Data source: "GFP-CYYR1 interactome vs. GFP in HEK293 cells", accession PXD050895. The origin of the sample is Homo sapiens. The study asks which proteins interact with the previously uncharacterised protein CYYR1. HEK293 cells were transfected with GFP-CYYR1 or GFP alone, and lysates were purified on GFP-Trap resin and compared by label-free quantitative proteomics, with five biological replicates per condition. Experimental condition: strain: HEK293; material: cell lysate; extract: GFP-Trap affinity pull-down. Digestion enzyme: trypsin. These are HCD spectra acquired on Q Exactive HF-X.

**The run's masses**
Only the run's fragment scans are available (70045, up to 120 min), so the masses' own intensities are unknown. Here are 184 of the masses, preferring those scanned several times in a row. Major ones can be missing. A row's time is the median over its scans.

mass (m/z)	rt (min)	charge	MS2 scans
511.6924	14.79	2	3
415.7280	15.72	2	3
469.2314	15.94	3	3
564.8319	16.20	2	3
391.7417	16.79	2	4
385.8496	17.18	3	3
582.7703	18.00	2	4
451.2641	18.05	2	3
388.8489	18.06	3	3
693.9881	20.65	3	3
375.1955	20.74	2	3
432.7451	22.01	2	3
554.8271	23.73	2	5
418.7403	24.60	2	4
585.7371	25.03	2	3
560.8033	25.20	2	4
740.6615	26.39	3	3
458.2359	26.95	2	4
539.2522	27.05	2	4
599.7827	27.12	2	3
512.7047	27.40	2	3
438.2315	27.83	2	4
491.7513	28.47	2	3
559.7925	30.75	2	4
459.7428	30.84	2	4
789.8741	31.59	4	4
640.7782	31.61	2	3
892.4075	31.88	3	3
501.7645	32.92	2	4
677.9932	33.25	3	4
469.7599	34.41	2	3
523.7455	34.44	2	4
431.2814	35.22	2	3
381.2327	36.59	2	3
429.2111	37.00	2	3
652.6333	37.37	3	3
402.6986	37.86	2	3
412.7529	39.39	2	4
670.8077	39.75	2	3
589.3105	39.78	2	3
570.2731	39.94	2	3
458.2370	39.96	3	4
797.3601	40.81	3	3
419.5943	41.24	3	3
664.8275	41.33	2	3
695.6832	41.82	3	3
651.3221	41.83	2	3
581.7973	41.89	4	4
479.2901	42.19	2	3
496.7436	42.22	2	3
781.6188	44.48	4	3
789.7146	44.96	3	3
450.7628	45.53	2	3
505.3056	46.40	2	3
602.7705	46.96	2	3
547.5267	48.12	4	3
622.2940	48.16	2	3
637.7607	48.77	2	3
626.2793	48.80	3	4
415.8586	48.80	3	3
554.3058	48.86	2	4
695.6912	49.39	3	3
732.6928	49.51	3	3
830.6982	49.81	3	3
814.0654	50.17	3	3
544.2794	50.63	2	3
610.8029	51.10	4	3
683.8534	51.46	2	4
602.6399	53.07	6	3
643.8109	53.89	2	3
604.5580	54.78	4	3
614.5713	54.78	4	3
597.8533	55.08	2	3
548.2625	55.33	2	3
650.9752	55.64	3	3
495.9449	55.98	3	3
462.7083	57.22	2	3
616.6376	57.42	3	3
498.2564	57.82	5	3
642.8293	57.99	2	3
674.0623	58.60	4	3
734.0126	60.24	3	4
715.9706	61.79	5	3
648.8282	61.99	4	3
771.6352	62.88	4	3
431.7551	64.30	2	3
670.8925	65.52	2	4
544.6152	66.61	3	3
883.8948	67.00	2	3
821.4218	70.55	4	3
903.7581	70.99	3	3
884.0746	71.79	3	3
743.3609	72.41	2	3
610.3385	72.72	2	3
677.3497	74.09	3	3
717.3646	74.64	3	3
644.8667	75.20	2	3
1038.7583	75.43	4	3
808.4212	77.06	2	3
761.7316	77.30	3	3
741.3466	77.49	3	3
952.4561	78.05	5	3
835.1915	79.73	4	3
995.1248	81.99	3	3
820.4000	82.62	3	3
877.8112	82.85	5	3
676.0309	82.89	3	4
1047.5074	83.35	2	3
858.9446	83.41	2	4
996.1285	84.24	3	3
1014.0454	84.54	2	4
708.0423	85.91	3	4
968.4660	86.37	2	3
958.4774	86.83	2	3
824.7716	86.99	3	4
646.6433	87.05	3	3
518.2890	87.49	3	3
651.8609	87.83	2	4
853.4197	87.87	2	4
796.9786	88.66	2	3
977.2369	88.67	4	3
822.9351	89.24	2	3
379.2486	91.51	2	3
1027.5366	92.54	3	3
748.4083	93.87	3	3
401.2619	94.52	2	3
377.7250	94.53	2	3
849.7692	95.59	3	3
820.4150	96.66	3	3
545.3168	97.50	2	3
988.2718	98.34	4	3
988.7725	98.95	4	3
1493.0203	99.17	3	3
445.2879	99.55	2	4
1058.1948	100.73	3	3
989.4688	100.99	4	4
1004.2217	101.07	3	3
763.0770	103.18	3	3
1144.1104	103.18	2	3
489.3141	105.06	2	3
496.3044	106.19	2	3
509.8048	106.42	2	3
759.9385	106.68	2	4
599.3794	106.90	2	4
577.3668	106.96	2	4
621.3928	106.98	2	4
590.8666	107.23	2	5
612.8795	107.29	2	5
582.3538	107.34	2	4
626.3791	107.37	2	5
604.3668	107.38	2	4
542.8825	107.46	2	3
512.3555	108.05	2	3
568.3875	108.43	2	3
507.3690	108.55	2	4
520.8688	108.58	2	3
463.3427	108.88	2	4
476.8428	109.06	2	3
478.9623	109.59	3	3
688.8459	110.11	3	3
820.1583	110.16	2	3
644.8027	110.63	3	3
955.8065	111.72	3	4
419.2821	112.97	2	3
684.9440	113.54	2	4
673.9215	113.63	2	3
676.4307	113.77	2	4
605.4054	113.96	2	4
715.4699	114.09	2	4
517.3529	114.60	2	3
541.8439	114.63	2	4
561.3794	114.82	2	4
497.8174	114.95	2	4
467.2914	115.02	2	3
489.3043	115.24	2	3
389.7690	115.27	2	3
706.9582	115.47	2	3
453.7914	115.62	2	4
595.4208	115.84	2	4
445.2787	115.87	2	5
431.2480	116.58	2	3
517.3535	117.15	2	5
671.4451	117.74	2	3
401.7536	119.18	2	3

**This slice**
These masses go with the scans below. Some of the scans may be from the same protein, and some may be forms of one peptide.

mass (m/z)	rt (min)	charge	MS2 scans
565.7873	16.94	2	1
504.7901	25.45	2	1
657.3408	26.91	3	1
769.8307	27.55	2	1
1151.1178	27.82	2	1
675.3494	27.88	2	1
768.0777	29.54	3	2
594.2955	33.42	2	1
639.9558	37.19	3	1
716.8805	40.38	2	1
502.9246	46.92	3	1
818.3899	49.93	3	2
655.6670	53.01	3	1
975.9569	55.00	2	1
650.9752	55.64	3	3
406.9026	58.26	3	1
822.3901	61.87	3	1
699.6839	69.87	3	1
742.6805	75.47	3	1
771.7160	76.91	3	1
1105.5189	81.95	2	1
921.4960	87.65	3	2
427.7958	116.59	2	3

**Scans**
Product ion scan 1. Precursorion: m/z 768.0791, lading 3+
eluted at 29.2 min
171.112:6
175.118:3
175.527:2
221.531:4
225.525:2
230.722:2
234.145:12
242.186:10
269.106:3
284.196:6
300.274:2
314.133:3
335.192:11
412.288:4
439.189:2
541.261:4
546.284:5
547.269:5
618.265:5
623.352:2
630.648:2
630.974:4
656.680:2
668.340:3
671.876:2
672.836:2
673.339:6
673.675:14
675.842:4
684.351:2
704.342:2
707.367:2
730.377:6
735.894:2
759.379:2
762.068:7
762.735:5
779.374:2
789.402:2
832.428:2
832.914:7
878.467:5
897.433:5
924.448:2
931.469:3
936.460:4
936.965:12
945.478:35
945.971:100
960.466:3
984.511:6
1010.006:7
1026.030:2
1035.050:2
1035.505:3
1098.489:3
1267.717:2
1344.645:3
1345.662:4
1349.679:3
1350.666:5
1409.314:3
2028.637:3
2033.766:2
Fragment matches:
234.145 → y2 +SK
335.192 → y3 +T
547.269 → y5 +PN[+0.9840]
960.466 → y9
1350.666 → y12 +PHR
675.842 → y12 2+
789.402 → y14 2+ +VQ
832.914 → y15 2+ +S
897.433 → y16 2+ +E
945.971 → y17 2+ +P
1010.006 → y18 2+ +K
673.675 → y18 3+
730.377 → y20 3+ +GI
171.112 → b2 +LG
284.196 → b3 +I
412.288 → b4 +K
671.876 → b12 2+
878.467 → b16 2+
984.511 → b18 2+ +PN[+0.9840]
1035.050 → b19 2+ +T
936.965 → y17-H2O 2+
1026.030 → b19-H2O 2+
762.068 → p-H2O 3+
242.186 → internal IK
314.133 → internal PES
541.261 → internal PESVQ
Candidates, best first:
1. LGIKPESVQPHRPTTNPN[+0.9840]TSK 95%
Protein: Cysteine and glycine-rich protein 2 (CSRP2, Q16527)

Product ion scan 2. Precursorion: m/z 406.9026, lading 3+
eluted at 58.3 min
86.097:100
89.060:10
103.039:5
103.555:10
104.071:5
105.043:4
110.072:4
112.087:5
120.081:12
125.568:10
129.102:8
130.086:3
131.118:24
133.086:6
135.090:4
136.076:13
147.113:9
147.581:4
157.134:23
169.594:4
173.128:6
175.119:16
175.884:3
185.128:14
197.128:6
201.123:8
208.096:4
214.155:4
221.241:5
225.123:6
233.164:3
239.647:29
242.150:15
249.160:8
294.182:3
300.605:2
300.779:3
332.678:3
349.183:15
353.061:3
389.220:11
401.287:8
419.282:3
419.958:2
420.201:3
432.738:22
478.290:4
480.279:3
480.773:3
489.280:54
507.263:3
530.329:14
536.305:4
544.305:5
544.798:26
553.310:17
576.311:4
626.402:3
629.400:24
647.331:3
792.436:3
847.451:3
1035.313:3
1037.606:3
Fragment matches:
175.119 → y1 +R
478.290 → y3 +FR
239.647 → y3 2+
332.678 → y5 2+ +AD
389.220 → y6 2+ +L
432.738 → y7 2+ +S
489.280 → y8 2+ +L
553.310 → y9 2+ +Q
242.150 → b2 +LQ
647.331 → y5-NH3
847.451 → y7-NH3
480.279 → y8-H2O 2+
480.773 → y8-NH3 2+
544.305 → y9-H2O 2+
544.798 → y9-NH3 2+
225.123 → b2-NH3
214.155 → a2
157.134 → internal LA-CO
173.128 → internal LS-CO
185.128 → internal LA
201.123 → internal LS
86.097 → imm. L/I
112.087 → imm. R-NH3
120.081 → imm. F
Candidates, best first:
1. LQLSLADFRR 99%
Protein: Pescadillo homolog (PES1, O00541)

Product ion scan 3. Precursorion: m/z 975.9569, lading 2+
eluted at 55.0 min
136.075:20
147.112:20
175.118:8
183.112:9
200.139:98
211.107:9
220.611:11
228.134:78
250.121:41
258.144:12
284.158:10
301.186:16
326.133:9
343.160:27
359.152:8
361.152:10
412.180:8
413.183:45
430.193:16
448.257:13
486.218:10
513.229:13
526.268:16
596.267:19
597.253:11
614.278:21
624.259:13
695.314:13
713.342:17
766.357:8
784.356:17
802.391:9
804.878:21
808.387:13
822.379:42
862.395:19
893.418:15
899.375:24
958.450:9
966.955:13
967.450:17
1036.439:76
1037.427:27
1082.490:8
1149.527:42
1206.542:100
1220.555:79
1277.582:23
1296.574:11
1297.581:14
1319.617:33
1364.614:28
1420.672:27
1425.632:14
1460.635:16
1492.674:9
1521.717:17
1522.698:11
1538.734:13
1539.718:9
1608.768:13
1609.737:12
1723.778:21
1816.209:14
Fragment matches:
147.112 → y1 +K
250.121 → y2 +C
413.183 → y3 +Y
526.268 → y4 +I
784.356 → y6 +EE
899.375 → y7 +D
1036.439 → y8 +H
1149.527 → y9 +I
1220.555 → y10 +A
1319.617 → y11 +V
1420.672 → y12 +T
1521.717 → y13 +T
1608.768 → y14 +S
804.878 → y14 2+
1723.778 → y15 +D
862.395 → y15 2+
228.134 → b2 +NL
343.160 → b3 +D
430.193 → b4 +S
802.391 → b8
1425.632 → b13
1538.734 → b14 +I
211.107 → b2-NH3
326.133 → b3-NH3
412.180 → b4-H2O
513.229 → b5-H2O
614.278 → b6-H2O
200.139 → a2
966.955 → p-H2O 2+
967.450 → p-NH3 2+
136.075 → imm. Y
Candidates, best first:
1. NLDSTTVAIHDEEIYCK 99%
Protein: Cysteine and glycine-rich protein 2 (CSRP2, Q16527)

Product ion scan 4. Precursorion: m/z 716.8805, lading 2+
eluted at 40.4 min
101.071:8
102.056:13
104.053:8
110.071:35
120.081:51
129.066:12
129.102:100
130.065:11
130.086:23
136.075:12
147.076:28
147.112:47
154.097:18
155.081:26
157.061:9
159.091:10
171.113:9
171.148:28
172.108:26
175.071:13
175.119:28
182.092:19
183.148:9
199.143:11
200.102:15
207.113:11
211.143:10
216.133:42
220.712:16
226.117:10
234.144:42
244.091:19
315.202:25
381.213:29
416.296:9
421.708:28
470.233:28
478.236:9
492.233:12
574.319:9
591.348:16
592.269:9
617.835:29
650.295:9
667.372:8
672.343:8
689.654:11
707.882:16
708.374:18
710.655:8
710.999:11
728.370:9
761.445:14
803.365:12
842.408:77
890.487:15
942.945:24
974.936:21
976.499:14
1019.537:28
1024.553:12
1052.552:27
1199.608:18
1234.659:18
Fragment matches:
147.112 → y1 +K
234.144 → y2 +S
381.213 → y3 +F
591.348 → y5 +PL
728.370 → b7
842.408 → b8 +N
421.708 → b8 2+
470.233 → b9 2+ +P
1052.552 → b10 +L
1199.608 → b11 +F
129.102 → y1-H2O
130.086 → y1-NH3
216.133 → y2-H2O
574.319 → y5-NH3
1024.553 → a10
102.056 → imm. E
120.081 → imm. F
Candidates, best first:
1. RAESLNGNPLFSK 99%
Protein: Ferrochelatase, mitochondrial (FECH, P22830)
Likely co-fragmented peptide: VVSKEESIVSSLR/2 at m/z 716.90, with y1 175.119, b2 199.143, y7 761.445, y8 890.487, y9 1019.537, y11 1234.659

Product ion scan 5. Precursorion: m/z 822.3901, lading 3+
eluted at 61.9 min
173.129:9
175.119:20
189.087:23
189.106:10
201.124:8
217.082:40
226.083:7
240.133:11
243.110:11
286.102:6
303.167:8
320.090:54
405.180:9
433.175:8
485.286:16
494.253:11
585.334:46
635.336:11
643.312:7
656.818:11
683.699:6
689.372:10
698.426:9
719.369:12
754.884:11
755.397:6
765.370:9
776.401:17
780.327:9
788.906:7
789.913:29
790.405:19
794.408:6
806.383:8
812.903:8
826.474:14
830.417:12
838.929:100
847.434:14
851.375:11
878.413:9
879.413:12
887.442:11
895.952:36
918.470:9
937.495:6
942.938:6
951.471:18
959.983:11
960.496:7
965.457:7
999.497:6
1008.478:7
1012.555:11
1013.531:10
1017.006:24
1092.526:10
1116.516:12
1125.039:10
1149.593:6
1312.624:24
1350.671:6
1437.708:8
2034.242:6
Fragment matches:
175.119 → y1 +R
585.334 → y5
698.426 → y6 +I
826.474 → y7 +Q
1012.555 → y8 +W
1350.671 → y11 +SNH
1437.708 → y12 +S
719.369 → y12 2+
754.884 → y13 2+ +A
790.405 → y14 2+ +A
838.929 → y15 2+ +P
895.952 → y16 2+ +N
959.983 → y17 2+ +Q
1017.006 → y18 2+ +N
1125.039 → y20 2+ +CI
217.082 → b2 +SE
320.090 → b3 +C
433.175 → b4 +I
830.417 → y15-NH3 2+
887.442 → y16-NH3 2+
951.471 → y17-NH3 2+
1008.478 → y18-NH3 2+
1116.516 → y20-NH3 2+
189.087 → a2
405.180 → a4
240.133 → internal PAA
243.110 → internal NQ
Candidates, best first:
1. SECINQNPAASSNHWQIPELAR 99%
Protein: Dual specificity protein kinase TTK (TTK, P33981)

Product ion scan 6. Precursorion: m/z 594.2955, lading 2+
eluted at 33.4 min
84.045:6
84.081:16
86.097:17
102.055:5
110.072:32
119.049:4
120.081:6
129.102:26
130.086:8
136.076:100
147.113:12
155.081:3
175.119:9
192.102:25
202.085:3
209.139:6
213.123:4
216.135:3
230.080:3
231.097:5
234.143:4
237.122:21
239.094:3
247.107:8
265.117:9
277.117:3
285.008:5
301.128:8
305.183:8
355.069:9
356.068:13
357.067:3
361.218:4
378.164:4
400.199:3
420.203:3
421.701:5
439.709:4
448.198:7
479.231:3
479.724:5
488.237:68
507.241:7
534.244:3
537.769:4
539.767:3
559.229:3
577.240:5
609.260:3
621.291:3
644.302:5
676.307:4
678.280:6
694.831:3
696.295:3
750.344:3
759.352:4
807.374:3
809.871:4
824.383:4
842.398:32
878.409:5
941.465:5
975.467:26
Fragment matches:
175.119 → y1 +R
361.218 → y3 +SV
878.409 → y8
439.709 → y8 2+
975.467 → y9 +P
488.237 → y9 2+
537.769 → y10 2+ +V
213.123 → b2 +[+42.0106]-AV
507.241 → b10 2+
479.231 → y9-H2O 2+
479.724 → y9-NH3 2+
84.081 → imm. K-NH3
Candidates, best first:
1. [+42.0106]-AVPGCNKDSVR 99%
Protein: Protein SREK1IP1 (SREK1IP1, Q8N9Q2)
Likely co-fragmented peptide: YTEFYHVPTHSDASK/3 at m/z 594.61, with y1 147.113, y2 234.143, b2 265.117, y3 305.183, y6 644.302, y8 842.398, y9 941.465

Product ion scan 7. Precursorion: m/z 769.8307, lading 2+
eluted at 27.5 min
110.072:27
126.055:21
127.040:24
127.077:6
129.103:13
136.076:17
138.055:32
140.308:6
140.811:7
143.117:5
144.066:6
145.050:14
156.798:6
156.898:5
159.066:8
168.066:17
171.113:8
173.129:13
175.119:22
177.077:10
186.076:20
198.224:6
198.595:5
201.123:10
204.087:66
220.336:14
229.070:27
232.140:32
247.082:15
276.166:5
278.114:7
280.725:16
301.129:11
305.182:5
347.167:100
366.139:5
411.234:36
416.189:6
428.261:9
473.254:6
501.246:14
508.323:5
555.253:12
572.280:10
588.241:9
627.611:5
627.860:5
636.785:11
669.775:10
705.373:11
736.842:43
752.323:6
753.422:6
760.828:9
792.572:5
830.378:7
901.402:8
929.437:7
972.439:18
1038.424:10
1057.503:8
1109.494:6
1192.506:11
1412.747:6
Fragment matches:
175.119 → y1 +R
232.140 → y2 +G
347.167 → y3 +D
1038.424 → y9
588.241 → y10 2+ +H
669.775 → y11 2+ +Y
201.123 → b2 +TV
501.246 → b4 +YH
572.280 → b5 +A
830.378 → b7 +EE
929.437 → b8 +V
1057.503 → b9 +Q
1192.506 → b10 +C[+31.9898]
173.129 → a2
473.254 → a4
760.828 → p-H2O 2+
110.072 → imm. H
136.076 → imm. Y
Candidates, best first:
1. TVYHAEEVQC[+31.9898]DGR 90%
Protein: Cysteine and glycine-rich protein 2 (CSRP2, Q16527)

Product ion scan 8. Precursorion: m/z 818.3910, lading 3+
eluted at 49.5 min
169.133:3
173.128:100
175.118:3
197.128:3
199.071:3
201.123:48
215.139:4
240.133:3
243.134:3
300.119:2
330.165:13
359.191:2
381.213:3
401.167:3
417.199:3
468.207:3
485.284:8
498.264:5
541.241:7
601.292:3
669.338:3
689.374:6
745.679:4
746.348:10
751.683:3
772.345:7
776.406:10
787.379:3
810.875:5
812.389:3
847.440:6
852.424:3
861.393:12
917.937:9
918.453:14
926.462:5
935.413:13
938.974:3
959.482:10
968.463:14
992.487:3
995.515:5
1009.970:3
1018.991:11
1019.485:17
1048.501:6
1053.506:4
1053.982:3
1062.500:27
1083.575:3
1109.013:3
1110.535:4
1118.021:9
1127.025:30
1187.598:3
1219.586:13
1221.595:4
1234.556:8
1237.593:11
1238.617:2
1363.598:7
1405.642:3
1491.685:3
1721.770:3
Fragment matches:
381.213 → y3 +YAK
541.241 → y5 +GC
669.338 → y6 +K
772.345 → y7 +C
935.413 → y8 +Y
468.207 → y8 2+
1048.501 → y9 +I
1234.556 → y11 +GE
1363.598 → y12 +E
1491.685 → y13 +K
746.348 → y13 2+
810.875 → y14 2+ +E
1721.770 → y15 +T
861.393 → y15 2+
917.937 → y16 2+ +L
968.463 → y17 2+ +T
1018.991 → y18 2+ +T
1062.500 → y19 2+ +S
1127.025 → y20 2+ +E
751.683 → y20 3+
201.123 → b2 +SL
330.165 → b3 +E
417.199 → b4 +S
1219.586 → b11
1405.642 → b13 +GE
1009.970 → y18-H2O 2+
1053.506 → y19-H2O 2+
1053.982 → y19-NH3 2+
1118.021 → y20-H2O 2+
601.292 → b6-H2O
173.128 → a2
812.389 → p-H2O 3+
197.128 → internal TL-H2O
215.139 → internal TL
243.134 → internal LE
359.191 → internal TEK
1019.485 → y18 2+ isotope
Candidates, best first:
1. SLESTTLTEKEGEIYCKGCYAK 99%
Protein: Cysteine and glycine-rich protein 2 (CSRP2, Q16527)

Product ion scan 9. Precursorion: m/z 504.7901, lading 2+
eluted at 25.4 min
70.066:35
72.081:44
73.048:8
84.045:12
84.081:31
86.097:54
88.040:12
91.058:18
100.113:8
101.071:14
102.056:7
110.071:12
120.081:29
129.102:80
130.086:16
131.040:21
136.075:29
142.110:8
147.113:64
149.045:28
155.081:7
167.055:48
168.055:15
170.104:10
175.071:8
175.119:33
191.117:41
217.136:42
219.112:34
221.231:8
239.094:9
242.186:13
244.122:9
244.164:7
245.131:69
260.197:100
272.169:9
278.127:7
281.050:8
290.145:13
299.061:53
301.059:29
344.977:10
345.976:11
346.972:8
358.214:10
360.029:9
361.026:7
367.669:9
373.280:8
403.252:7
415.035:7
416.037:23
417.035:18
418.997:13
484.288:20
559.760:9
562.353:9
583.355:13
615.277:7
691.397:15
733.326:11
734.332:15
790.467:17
Fragment matches:
147.113 → y1 +K
260.197 → y2 +L
562.353 → y5 +SSK
691.397 → y6 +E
790.467 → y7 +V
219.112 → b2 +AF
129.102 → y1-H2O
130.086 → y1-NH3
242.186 → y2-H2O
191.117 → a2
72.081 → imm. V
84.045 → imm. E-H2O
84.081 → imm. K-NH3
86.097 → imm. L/I
102.056 → imm. E
120.081 → imm. F
Candidates, best first:
1. AFVESSKLK 99%
Protein: Transcriptional repressor protein YY1 (YY1, P25490) (or a close relative)

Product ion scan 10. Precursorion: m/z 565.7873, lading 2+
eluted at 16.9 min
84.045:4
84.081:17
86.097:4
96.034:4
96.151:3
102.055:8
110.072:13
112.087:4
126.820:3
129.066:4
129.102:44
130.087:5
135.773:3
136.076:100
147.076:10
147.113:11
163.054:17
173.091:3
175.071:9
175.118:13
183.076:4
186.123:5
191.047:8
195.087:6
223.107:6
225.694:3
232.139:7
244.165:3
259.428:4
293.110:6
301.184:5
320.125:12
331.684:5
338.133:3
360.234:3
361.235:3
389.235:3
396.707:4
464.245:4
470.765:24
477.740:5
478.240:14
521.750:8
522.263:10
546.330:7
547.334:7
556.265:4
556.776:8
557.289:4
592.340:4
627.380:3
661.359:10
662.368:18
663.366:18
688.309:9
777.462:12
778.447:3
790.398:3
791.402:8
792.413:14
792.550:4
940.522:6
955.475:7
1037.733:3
Fragment matches:
147.113 → y1 +K
244.165 → y2 +P
301.184 → y3 +G
464.245 → y4 +Y
592.340 → y5 +K
777.462 → y7 +GK
389.235 → y7 2+
940.522 → y8 +Y
470.765 → y8 2+
522.263 → y9 2+ +C
191.047 → b2 +SC
129.102 → y1-H2O
130.087 → y1-NH3
163.054 → a2
556.776 → p-H2O 2+
84.081 → imm. K-NH3
136.076 → imm. Y
Candidates, best first:
1. SCYGKKYGPK 99%
Protein: Cysteine and glycine-rich protein 2 (CSRP2, Q16527) (or a close relative)

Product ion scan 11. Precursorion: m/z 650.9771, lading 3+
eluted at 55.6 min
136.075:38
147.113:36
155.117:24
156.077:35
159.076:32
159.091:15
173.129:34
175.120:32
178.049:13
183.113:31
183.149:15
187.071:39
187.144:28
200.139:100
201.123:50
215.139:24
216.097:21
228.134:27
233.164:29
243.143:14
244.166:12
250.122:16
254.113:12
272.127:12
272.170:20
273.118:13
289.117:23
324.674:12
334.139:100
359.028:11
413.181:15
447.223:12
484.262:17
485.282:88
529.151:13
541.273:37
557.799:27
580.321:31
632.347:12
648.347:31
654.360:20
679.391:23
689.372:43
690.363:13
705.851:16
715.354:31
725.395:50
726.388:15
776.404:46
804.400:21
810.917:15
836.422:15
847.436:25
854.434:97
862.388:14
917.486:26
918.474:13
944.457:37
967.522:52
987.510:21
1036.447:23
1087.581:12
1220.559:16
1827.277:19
Same neutral mass as scan 3, in a different charge state. Recurring here: that scan's b2, y1, y2, y3, y8, y10 and y15 2+.
Fragment matches:
147.113 → y1 +K
250.122 → y2 +C
413.181 → y3 +Y
1036.447 → y8
1220.559 → y10 +AI
862.388 → y15 2+
228.134 → b2 +NL
200.139 → a2
136.075 → imm. Y
Candidates, best first:
1. NLDSTTVAIHDEEIYCK 90%
Protein: Cysteine and glycine-rich protein 2 (CSRP2, Q16527)

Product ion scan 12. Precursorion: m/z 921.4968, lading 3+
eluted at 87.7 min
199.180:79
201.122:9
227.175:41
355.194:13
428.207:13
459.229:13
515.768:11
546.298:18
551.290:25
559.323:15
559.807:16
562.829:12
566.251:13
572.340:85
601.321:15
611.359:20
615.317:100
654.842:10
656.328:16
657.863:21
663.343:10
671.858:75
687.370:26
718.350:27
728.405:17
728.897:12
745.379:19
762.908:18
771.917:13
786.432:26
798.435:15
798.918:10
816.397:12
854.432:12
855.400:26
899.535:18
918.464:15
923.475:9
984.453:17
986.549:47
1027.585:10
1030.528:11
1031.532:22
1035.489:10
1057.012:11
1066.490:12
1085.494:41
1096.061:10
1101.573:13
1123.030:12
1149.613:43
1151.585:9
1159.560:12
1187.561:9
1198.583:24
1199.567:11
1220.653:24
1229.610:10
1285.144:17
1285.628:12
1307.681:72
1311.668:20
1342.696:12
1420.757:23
Fragment matches:
572.340 → y5
687.370 → y6 +D
786.432 → y7 +V
899.535 → y8 +L
986.549 → y9 +S
1149.613 → y10 +Y
1220.653 → y11 +A
1307.681 → y12 +S
1420.757 → y13 +I
566.251 → b5
816.397 → b7 +IH
459.229 → b8 2+ +T
1030.528 → b9 +L
515.768 → b9 2+
1101.573 → b10 +A
551.290 → b10 2+
1229.610 → b11 +Q
615.317 → b11 2+
1342.696 → b12 +L
671.858 → b12 2+
728.405 → b13 2+ +I
771.917 → b14 2+ +S
1096.061 → b20 2+
201.122 → y2-NH3
663.343 → b12-NH3 2+
762.908 → b14-H2O 2+
798.435 → b15-H2O 2+
798.918 → b15-NH3 2+
923.475 → b17-H2O 2+
199.180 → internal LI-CO
227.175 → internal LI
355.194 → internal PEK
Candidates, best first:
1. [-17.0265]-QNPKDIHTLAQLISAYSLVDPEKAK 99%
Protein: Signal recognition particle subunit SRP72 (SRP72, O76094)

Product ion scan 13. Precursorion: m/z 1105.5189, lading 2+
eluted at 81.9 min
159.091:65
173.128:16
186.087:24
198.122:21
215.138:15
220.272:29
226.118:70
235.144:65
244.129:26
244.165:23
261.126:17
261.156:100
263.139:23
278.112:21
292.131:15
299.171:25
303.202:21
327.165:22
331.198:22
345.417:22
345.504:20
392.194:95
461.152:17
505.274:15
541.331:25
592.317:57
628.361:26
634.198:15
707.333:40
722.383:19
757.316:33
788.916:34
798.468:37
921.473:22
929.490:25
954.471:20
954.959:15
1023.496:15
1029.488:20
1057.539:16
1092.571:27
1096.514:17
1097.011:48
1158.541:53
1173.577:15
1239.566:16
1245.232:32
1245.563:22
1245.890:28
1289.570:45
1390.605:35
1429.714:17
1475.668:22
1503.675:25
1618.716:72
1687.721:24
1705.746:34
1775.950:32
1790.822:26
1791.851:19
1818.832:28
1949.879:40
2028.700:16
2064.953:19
Fragment matches:
261.156 → y2 +NK
392.194 → y3 +M
505.274 → y4 +I
592.317 → y5 +S
707.333 → y6 +D
921.473 → y8 +TI
788.916 → y14 2+
954.471 → y17 2+ +SED
634.198 → b5
1289.570 → b11
1390.605 → b12 +T
1503.675 → b13 +I
1618.716 → b14 +D
1705.746 → b15 +S
1818.832 → b16 +I
1949.879 → b17 +M
244.129 → y2-NH3
1687.721 → b15-H2O
1096.514 → p-H2O 2+
1097.011 → p-NH3 2+
215.138 → internal LT
461.152 → internal ESED
Candidates, best first:
1. [+42.0106]-MESEDLSGRELTIDSIMNK 99%
Protein: Dual specificity protein kinase TTK (TTK, P33981)

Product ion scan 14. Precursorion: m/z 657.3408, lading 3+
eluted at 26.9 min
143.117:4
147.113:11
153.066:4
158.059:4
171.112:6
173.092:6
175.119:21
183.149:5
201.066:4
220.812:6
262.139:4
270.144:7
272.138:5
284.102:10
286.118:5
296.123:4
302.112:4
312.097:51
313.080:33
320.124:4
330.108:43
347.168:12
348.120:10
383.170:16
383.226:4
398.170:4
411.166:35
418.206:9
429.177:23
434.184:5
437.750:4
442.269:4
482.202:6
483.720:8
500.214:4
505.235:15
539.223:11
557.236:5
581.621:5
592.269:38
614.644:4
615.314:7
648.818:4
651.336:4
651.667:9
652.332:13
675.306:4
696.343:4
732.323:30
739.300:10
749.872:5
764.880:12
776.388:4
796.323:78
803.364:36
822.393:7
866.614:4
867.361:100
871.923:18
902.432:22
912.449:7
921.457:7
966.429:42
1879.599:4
Fragment matches:
147.113 → y1 +K
262.139 → y2 +D
696.343 → y12 2+
764.880 → y13 2+ +H
822.393 → y14 2+ +D
871.923 → y15 2+ +V
581.621 → y15 3+
921.457 → y16 2+ +V
614.644 → y16 3+
442.269 → b4
912.449 → b16 2+
651.336 → p-H2O 3+
651.667 → p-NH3 3+
Candidates, best first:
1. KVVDHYENPRNVGSLDK 90%
Protein: Iron-sulfur cluster assembly enzyme ISCU (ISCU, Q9H1K1)

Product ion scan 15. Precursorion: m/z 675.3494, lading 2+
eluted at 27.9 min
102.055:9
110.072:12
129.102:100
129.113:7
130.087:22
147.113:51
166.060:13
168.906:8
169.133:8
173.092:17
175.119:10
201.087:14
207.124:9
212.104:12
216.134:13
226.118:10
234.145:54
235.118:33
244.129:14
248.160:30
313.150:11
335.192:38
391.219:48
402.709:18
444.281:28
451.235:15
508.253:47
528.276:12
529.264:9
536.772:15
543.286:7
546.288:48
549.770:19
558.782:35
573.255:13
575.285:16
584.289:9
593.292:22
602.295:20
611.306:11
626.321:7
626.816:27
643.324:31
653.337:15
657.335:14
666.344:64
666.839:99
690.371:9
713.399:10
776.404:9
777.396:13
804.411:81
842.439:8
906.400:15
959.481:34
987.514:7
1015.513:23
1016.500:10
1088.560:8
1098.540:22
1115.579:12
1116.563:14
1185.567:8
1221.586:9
Against scan 1, the neutral mass is about 952.53 Da lighter. Recurring here: that scan's y2 and y3. Shifted by that mass, divided by the ion's charge: that scan's b18 2+ to 508.253 (b9 2+ here), b19 2+ to 558.782 (b10 2+ here).
Fragment matches:
147.113 → y1 +K
234.145 → y2 +S
335.192 → y3 +T
546.288 → y5 +PN
959.481 → y9
1115.579 → y10 +R
626.816 → y11 2+ +H
235.118 → b2 +PH
391.219 → b3 +R
690.371 → b6 +PTT
804.411 → b7 +N
402.709 → b7 2+
451.235 → b8 2+ +P
1015.513 → b9 +N
508.253 → b9 2+
1116.563 → b10 +T
558.782 → b10 2+
602.295 → b11 2+ +S
129.102 → y1-H2O
130.087 → y1-NH3
216.134 → y2-H2O
528.276 → y5-H2O
529.264 → y5-NH3
1098.540 → b10-H2O
549.770 → b10-H2O 2+
1185.567 → b11-H2O
593.292 → b11-H2O 2+
207.124 → a2
987.514 → a9
1088.560 → a10
666.344 → p-H2O 2+
666.839 → p-NH3 2+
212.104 → internal NP
313.150 → internal TNP
110.072 → imm. H
129.113 → imm. R
Candidates, best first:
1. PHRPTTNPNTSK 99%
Protein: Cysteine and glycine-rich protein 2 (CSRP2, Q16527)

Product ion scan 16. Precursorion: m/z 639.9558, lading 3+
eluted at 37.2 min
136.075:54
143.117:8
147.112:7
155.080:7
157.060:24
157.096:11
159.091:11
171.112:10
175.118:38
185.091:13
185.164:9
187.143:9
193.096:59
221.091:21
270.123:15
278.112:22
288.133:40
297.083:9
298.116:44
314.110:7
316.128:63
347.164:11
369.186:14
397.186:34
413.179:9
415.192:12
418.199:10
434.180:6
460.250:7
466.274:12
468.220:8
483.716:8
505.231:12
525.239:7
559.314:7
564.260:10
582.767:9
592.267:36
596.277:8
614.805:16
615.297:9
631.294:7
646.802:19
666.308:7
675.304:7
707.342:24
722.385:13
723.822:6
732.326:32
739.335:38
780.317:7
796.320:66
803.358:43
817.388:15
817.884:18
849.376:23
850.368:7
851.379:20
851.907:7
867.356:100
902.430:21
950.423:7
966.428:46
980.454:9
Fragment matches:
175.118 → y1 +R
582.767 → y10 2+
646.802 → y12 2+ +GA
739.335 → y14 2+ +GQ
849.376 → y16 2+ +GY
221.091 → b2 +GY
278.112 → b3 +G
614.805 → y12-CH4SO 2+
707.342 → y14-CH4SO 2+
817.388 → y16-CH4SO 2+
193.096 → a2
136.075 → imm. Y
817.884 → y16-CH4SO 2+ isotope
Candidates, best first:
1. GYGYGQGAGTLNM[+15.9949]DRGER 90%
Protein: Cysteine and glycine-rich protein 2 (CSRP2, Q16527)

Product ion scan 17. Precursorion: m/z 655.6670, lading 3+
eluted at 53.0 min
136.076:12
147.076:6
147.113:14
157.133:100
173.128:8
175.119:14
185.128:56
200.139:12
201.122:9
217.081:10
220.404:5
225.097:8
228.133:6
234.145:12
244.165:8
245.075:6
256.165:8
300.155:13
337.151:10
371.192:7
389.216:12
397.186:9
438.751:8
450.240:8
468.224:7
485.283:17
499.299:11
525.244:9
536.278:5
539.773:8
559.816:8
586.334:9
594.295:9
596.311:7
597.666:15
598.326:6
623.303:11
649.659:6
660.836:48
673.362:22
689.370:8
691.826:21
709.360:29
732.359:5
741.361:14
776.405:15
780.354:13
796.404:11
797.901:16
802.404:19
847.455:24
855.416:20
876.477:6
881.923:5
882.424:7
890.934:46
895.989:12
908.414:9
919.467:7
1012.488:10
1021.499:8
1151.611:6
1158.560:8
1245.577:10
Fragment matches:
147.113 → y1 +K
234.145 → y2 +S
337.151 → y3 +C
450.240 → y4 +L
780.354 → y7 +SNE
908.414 → y8 +Q
1021.499 → y9 +I
1158.560 → y10 +H
1245.577 → y11 +S
623.303 → y11 2+
691.826 → y12 2+ +H
741.361 → y13 2+ +V
797.901 → y14 2+ +L
855.416 → y15 2+ +D
890.934 → y16 2+ +A
594.295 → y16 3+
185.128 → b2 +AL
256.165 → b3 +A
371.192 → b4 +D
732.359 → y13-H2O 2+
881.923 → y16-H2O 2+
882.424 → y16-NH3 2+
157.133 → a2
649.659 → p-H2O 3+
225.097 → internal HS
300.155 → internal LAD
Candidates, best first:
1. ALADLVHSHIQSNELCSK 99%
Protein: Ferrochelatase, mitochondrial (FECH, P22830)
Likely co-fragmented peptide: SSPPLRTPDVLESSGPAVR/3 at m/z 655.69, with y1 175.119, y5 499.299, y6 586.334, y7 673.362, y8 802.404

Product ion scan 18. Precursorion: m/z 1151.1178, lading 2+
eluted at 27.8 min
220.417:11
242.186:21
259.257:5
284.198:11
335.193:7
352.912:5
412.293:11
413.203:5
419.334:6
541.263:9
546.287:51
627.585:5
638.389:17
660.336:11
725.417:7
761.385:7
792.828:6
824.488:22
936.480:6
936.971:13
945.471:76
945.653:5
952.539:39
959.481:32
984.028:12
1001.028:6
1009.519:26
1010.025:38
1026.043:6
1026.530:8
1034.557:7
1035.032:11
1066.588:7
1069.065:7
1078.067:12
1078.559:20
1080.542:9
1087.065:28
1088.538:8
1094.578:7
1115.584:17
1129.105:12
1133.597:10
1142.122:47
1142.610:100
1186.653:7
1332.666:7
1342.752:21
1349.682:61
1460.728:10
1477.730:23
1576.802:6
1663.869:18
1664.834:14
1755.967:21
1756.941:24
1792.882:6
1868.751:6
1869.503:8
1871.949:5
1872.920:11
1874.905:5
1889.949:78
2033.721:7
Compared with scan 1, the neutral mass is about 0.99 Da lighter. Recurring here: scan 1's b3, b4 and y3. Moved by the same mass, divided by the ion's charge: scan 1's b18 2+ to 984.028, b19 2+ to 1034.557, y5 to 546.287, y9 to 959.481, y12 to 1349.682.
Fragment matches:
335.193 → y3 +TSK
546.287 → y5 +PN
660.336 → y6 +N
761.385 → y7 +T
959.481 → y9 +PT
1115.584 → y10 +R
1349.682 → y12 +PH
1477.730 → y13 +Q
1576.802 → y14 +V
1663.869 → y15 +S
1792.882 → y16 +E
1889.949 → y17 +P
945.471 → y17 2+
1009.519 → y18 2+ +K
1094.578 → y20 2+ +GI
284.198 → b3 +LGI
412.293 → b4 +K
638.389 → b6 +PE
725.417 → b7 +S
824.488 → b8 +V
952.539 → b9 +Q
1186.653 → b11 +PH
1342.752 → b12 +R
1755.967 → b16
984.028 → b18 2+ +PN
1034.557 → b19 2+ +T
1078.067 → b20 2+ +S
1332.666 → y12-NH3
1460.728 → y13-NH3
1871.949 → y17-H2O
1872.920 → y17-NH3
936.480 → y17-H2O 2+
936.971 → y17-NH3 2+
1001.028 → y18-NH3 2+
1026.043 → b19-NH3 2+
1069.065 → b20-H2O 2+
1142.122 → p-H2O 2+
1142.610 → p-NH3 2+
242.186 → internal IK
413.203 → internal PESV
541.263 → internal PESVQ
1010.025 → y18 2+ isotope
Candidates, best first:
1. LGIKPESVQPHRPTTNPNTSK 99%
Protein: Cysteine and glycine-rich protein 2 (CSRP2, Q16527)

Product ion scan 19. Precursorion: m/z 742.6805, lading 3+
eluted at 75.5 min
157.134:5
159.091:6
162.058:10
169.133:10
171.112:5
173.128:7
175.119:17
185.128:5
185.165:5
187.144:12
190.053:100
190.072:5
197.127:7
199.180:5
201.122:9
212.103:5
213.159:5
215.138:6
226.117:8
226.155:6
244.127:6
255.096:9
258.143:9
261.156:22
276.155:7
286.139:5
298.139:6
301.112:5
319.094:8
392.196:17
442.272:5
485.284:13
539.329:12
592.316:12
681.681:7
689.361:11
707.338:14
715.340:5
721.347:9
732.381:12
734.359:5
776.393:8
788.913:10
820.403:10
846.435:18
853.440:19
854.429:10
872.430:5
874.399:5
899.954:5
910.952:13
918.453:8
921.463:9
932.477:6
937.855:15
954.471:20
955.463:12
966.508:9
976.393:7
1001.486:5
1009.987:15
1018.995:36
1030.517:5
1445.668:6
Compared with scan 13, the neutral mass is about 16.00 Da heavier. Shared peaks include scan 13's y2, y3, y5, y6, y8, y14 2+ and y17 2+.
Fragment matches:
261.156 → y2 +NK
392.196 → y3 +M
592.316 → y5 +SI
707.338 → y6 +D
921.463 → y8 +TI
732.381 → y13 2+
788.913 → y14 2+ +L
846.435 → y15 2+ +D
910.952 → y16 2+ +E
954.471 → y17 2+ +S
1018.995 → y18 2+ +E
190.053 → b1 +[+42.0106]-M[+15.9949]
319.094 → b2 +E
244.127 → y2-NH3
1009.987 → y18-H2O 2+
255.096 → b2-CH4SO
162.058 → a1
721.347 → p-CH4SO 3+
173.128 → internal LS-CO
187.144 → internal LT-CO
197.127 → internal LT-H2O
201.122 → internal LS
215.138 → internal LT
258.143 → internal LSG
Candidates, best first:
1. [+42.0106]-M[+15.9949]ESEDLSGRELTIDSIMNK 99%
Protein: Dual specificity protein kinase TTK (TTK, P33981)

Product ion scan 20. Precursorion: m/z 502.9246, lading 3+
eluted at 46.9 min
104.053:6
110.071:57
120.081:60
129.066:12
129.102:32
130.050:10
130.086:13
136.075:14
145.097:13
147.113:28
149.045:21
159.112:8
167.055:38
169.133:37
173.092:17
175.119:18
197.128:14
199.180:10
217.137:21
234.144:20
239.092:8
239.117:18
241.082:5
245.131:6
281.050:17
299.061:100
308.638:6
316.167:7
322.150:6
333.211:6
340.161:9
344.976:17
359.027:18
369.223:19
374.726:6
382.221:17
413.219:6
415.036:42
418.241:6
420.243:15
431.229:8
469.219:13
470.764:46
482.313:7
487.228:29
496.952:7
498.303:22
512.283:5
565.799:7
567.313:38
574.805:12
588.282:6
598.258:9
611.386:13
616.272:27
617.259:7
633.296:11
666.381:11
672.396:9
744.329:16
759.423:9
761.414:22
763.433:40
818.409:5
Fragment matches:
147.113 → y1 +K
234.144 → y2 +S
333.211 → y3 +V
420.243 → y4 +S
567.313 → y5 +F
666.381 → y6 +V
763.433 → y7 +P
382.221 → y7 2+
239.117 → b2 +HT
340.161 → b3 +T
487.228 → b4 +F
616.272 → b5 +E
308.638 → b5 2+
744.329 → b6 +Q
129.102 → y1-H2O
130.086 → y1-NH3
322.150 → b3-H2O
469.219 → b4-H2O
598.258 → b5-H2O
431.229 → internal PVFS
110.071 → imm. H
120.081 → imm. F
Candidates, best first:
1. HTTFEQPVFSVSK 99%
Protein: Dual specificity protein kinase TTK (TTK, P33981)
Likely co-fragmented peptide: RLIDLHSPSEIVK/3 at m/z 502.96, with b4 498.303, b5 611.386, y6 672.396, y7 759.423

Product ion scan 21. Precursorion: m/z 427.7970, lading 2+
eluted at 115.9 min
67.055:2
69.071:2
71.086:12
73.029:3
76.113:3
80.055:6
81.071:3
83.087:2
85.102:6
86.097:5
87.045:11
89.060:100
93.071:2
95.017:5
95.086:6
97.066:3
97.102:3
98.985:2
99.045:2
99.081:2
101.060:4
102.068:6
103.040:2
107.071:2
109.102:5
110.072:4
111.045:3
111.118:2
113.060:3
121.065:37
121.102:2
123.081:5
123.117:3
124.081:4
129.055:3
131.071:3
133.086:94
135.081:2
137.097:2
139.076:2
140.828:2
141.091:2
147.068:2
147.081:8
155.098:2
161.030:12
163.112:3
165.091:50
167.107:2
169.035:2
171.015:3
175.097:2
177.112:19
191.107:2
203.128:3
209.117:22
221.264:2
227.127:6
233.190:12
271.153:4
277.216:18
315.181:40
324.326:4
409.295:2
Fragment matches: no assignments
Candidates, best first: no reliable match

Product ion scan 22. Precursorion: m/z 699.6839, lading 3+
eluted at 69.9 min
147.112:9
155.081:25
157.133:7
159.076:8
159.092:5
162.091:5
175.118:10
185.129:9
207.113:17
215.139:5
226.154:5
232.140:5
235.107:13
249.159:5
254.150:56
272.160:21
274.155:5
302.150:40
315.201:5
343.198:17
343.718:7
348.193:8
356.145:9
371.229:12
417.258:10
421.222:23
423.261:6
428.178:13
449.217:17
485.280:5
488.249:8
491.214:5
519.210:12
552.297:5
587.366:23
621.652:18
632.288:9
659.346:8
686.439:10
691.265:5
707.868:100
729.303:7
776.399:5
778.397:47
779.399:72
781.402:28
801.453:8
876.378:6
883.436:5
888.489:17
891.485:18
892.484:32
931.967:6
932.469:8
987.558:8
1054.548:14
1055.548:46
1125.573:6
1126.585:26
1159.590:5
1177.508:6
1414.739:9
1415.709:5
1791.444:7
Fragment matches:
175.118 → y1 +R
232.140 → y2 +G
417.258 → y4 +GK
587.366 → y6 +GL
686.439 → y7 +V
343.718 → y7 2+
801.453 → y8 +D
888.489 → y9 +S
987.558 → y10 +V
1159.590 → y12 +GD
659.346 → y14 2+ +GT
1414.739 → y15 +P
707.868 → y15 2+
781.402 → y16 2+ +F
883.436 → y18 2+ +GF
931.967 → y19 2+ +P
621.652 → y19 3+
235.107 → b2 +FS
485.280 → y10-H2O 2+
207.113 → a2
302.150 → internal PGF
428.178 → internal PGTGD
449.217 → internal PGFF
932.469 → y19 2+ isotope
Candidates, best first:
1. FSPGFFPGTGDVSDVGLGKGR 99%
Protein: Histone deacetylase 8 (HDAC8, Q9BY41)
Likely co-fragmented peptide: GTLAYLPEEYIK/2 at m/z 698.87, with y1 147.112, b2 159.076, b3 272.160, b4 343.198, y3 423.261, y6 778.397, y7 891.485, y8 1054.548

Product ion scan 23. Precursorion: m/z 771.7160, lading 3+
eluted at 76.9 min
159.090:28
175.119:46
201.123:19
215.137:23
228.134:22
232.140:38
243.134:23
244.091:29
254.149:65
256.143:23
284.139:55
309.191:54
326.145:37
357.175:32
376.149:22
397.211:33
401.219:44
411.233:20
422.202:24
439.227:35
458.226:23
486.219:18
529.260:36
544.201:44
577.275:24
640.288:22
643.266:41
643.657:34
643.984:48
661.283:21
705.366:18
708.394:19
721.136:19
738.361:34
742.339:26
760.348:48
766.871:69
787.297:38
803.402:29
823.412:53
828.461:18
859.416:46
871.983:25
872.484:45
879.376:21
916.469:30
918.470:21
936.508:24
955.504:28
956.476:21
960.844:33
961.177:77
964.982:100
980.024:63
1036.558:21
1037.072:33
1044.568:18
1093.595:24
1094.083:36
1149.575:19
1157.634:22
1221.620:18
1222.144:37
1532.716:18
Fragment matches:
175.119 → y1 +R
577.275 → y5
705.366 → y6 +K
738.361 → y13 2+
766.871 → y14 2+ +G
823.412 → y15 2+ +L
964.982 → y17 2+ +PW
254.149 → b3 +VGP
401.219 → y7-NH3 2+
956.476 → y17-NH3 2+
159.090 → imm. W
Candidates, best first:
1. VGPMPWLGPQTDESIKGLCER 99%
Protein: Ferrochelatase, mitochondrial (FECH, P22830)

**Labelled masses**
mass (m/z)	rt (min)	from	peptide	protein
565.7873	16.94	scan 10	SCYGKKYGPK	CSRP2 (or a close relative)
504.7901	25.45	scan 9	AFVESSKLK	YY1 (or a close relative)
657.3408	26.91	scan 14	KVVDHYENPRNVGSLDK	ISCU
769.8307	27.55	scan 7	TVYHAEEVQC[+31.9898]DGR	CSRP2
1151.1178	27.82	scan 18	LGIKPESVQPHRPTTNPNTSK	CSRP2
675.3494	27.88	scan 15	PHRPTTNPNTSK	CSRP2
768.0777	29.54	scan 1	LGIKPESVQPHRPTTNPN[+0.9840]TSK	CSRP2
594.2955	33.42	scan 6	[+42.0106]-AVPGCNKDSVR	SREK1IP1
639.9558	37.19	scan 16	GYGYGQGAGTLNM[+15.9949]DRGER	CSRP2
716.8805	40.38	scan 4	RAESLNGNPLFSK	FECH
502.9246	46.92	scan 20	HTTFEQPVFSVSK	TTK
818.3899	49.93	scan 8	SLESTTLTEKEGEIYCKGCYAK	CSRP2
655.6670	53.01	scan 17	ALADLVHSHIQSNELCSK	FECH
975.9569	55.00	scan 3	NLDSTTVAIHDEEIYCK	CSRP2
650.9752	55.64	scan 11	NLDSTTVAIHDEEIYCK	CSRP2
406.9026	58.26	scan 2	LQLSLADFRR	PES1
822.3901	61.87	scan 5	SECINQNPAASSNHWQIPELAR	TTK
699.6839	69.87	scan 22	FSPGFFPGTGDVSDVGLGKGR	HDAC8
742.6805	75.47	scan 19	[+42.0106]-M[+15.9949]ESEDLSGRELTIDSIMNK	TTK
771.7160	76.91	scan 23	VGPMPWLGPQTDESIKGLCER	FECH
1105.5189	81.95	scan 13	[+42.0106]-MESEDLSGRELTIDSIMNK	TTK
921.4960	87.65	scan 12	[-17.0265]-QNPKDIHTLAQLISAYSLVDPEKAK	SRP72
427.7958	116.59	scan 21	unknown	-

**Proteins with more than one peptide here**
- Scans 1, 3, 7, 8, 10, 11, 15, 16 and 18: 7 peptides of Cysteine and glycine-rich protein 2 (CSRP2, Q16527). These scans cover residues 16-28, 43-108 and 152-173 of its 193 residues. 1 of the peptides could also come from a close relative.
- Scans 4, 17 and 23: 3 peptides of Ferrochelatase, mitochondrial (FECH, P22830). These scans cover residues 305-325 and 367-397 of its 423 residues.
- Scans 5, 13, 19 and 20: 3 peptides of Dual specificity protein kinase TTK (TTK, P33981). These scans cover residues 1-19, 393-414 and 422-434 of its 857 residues.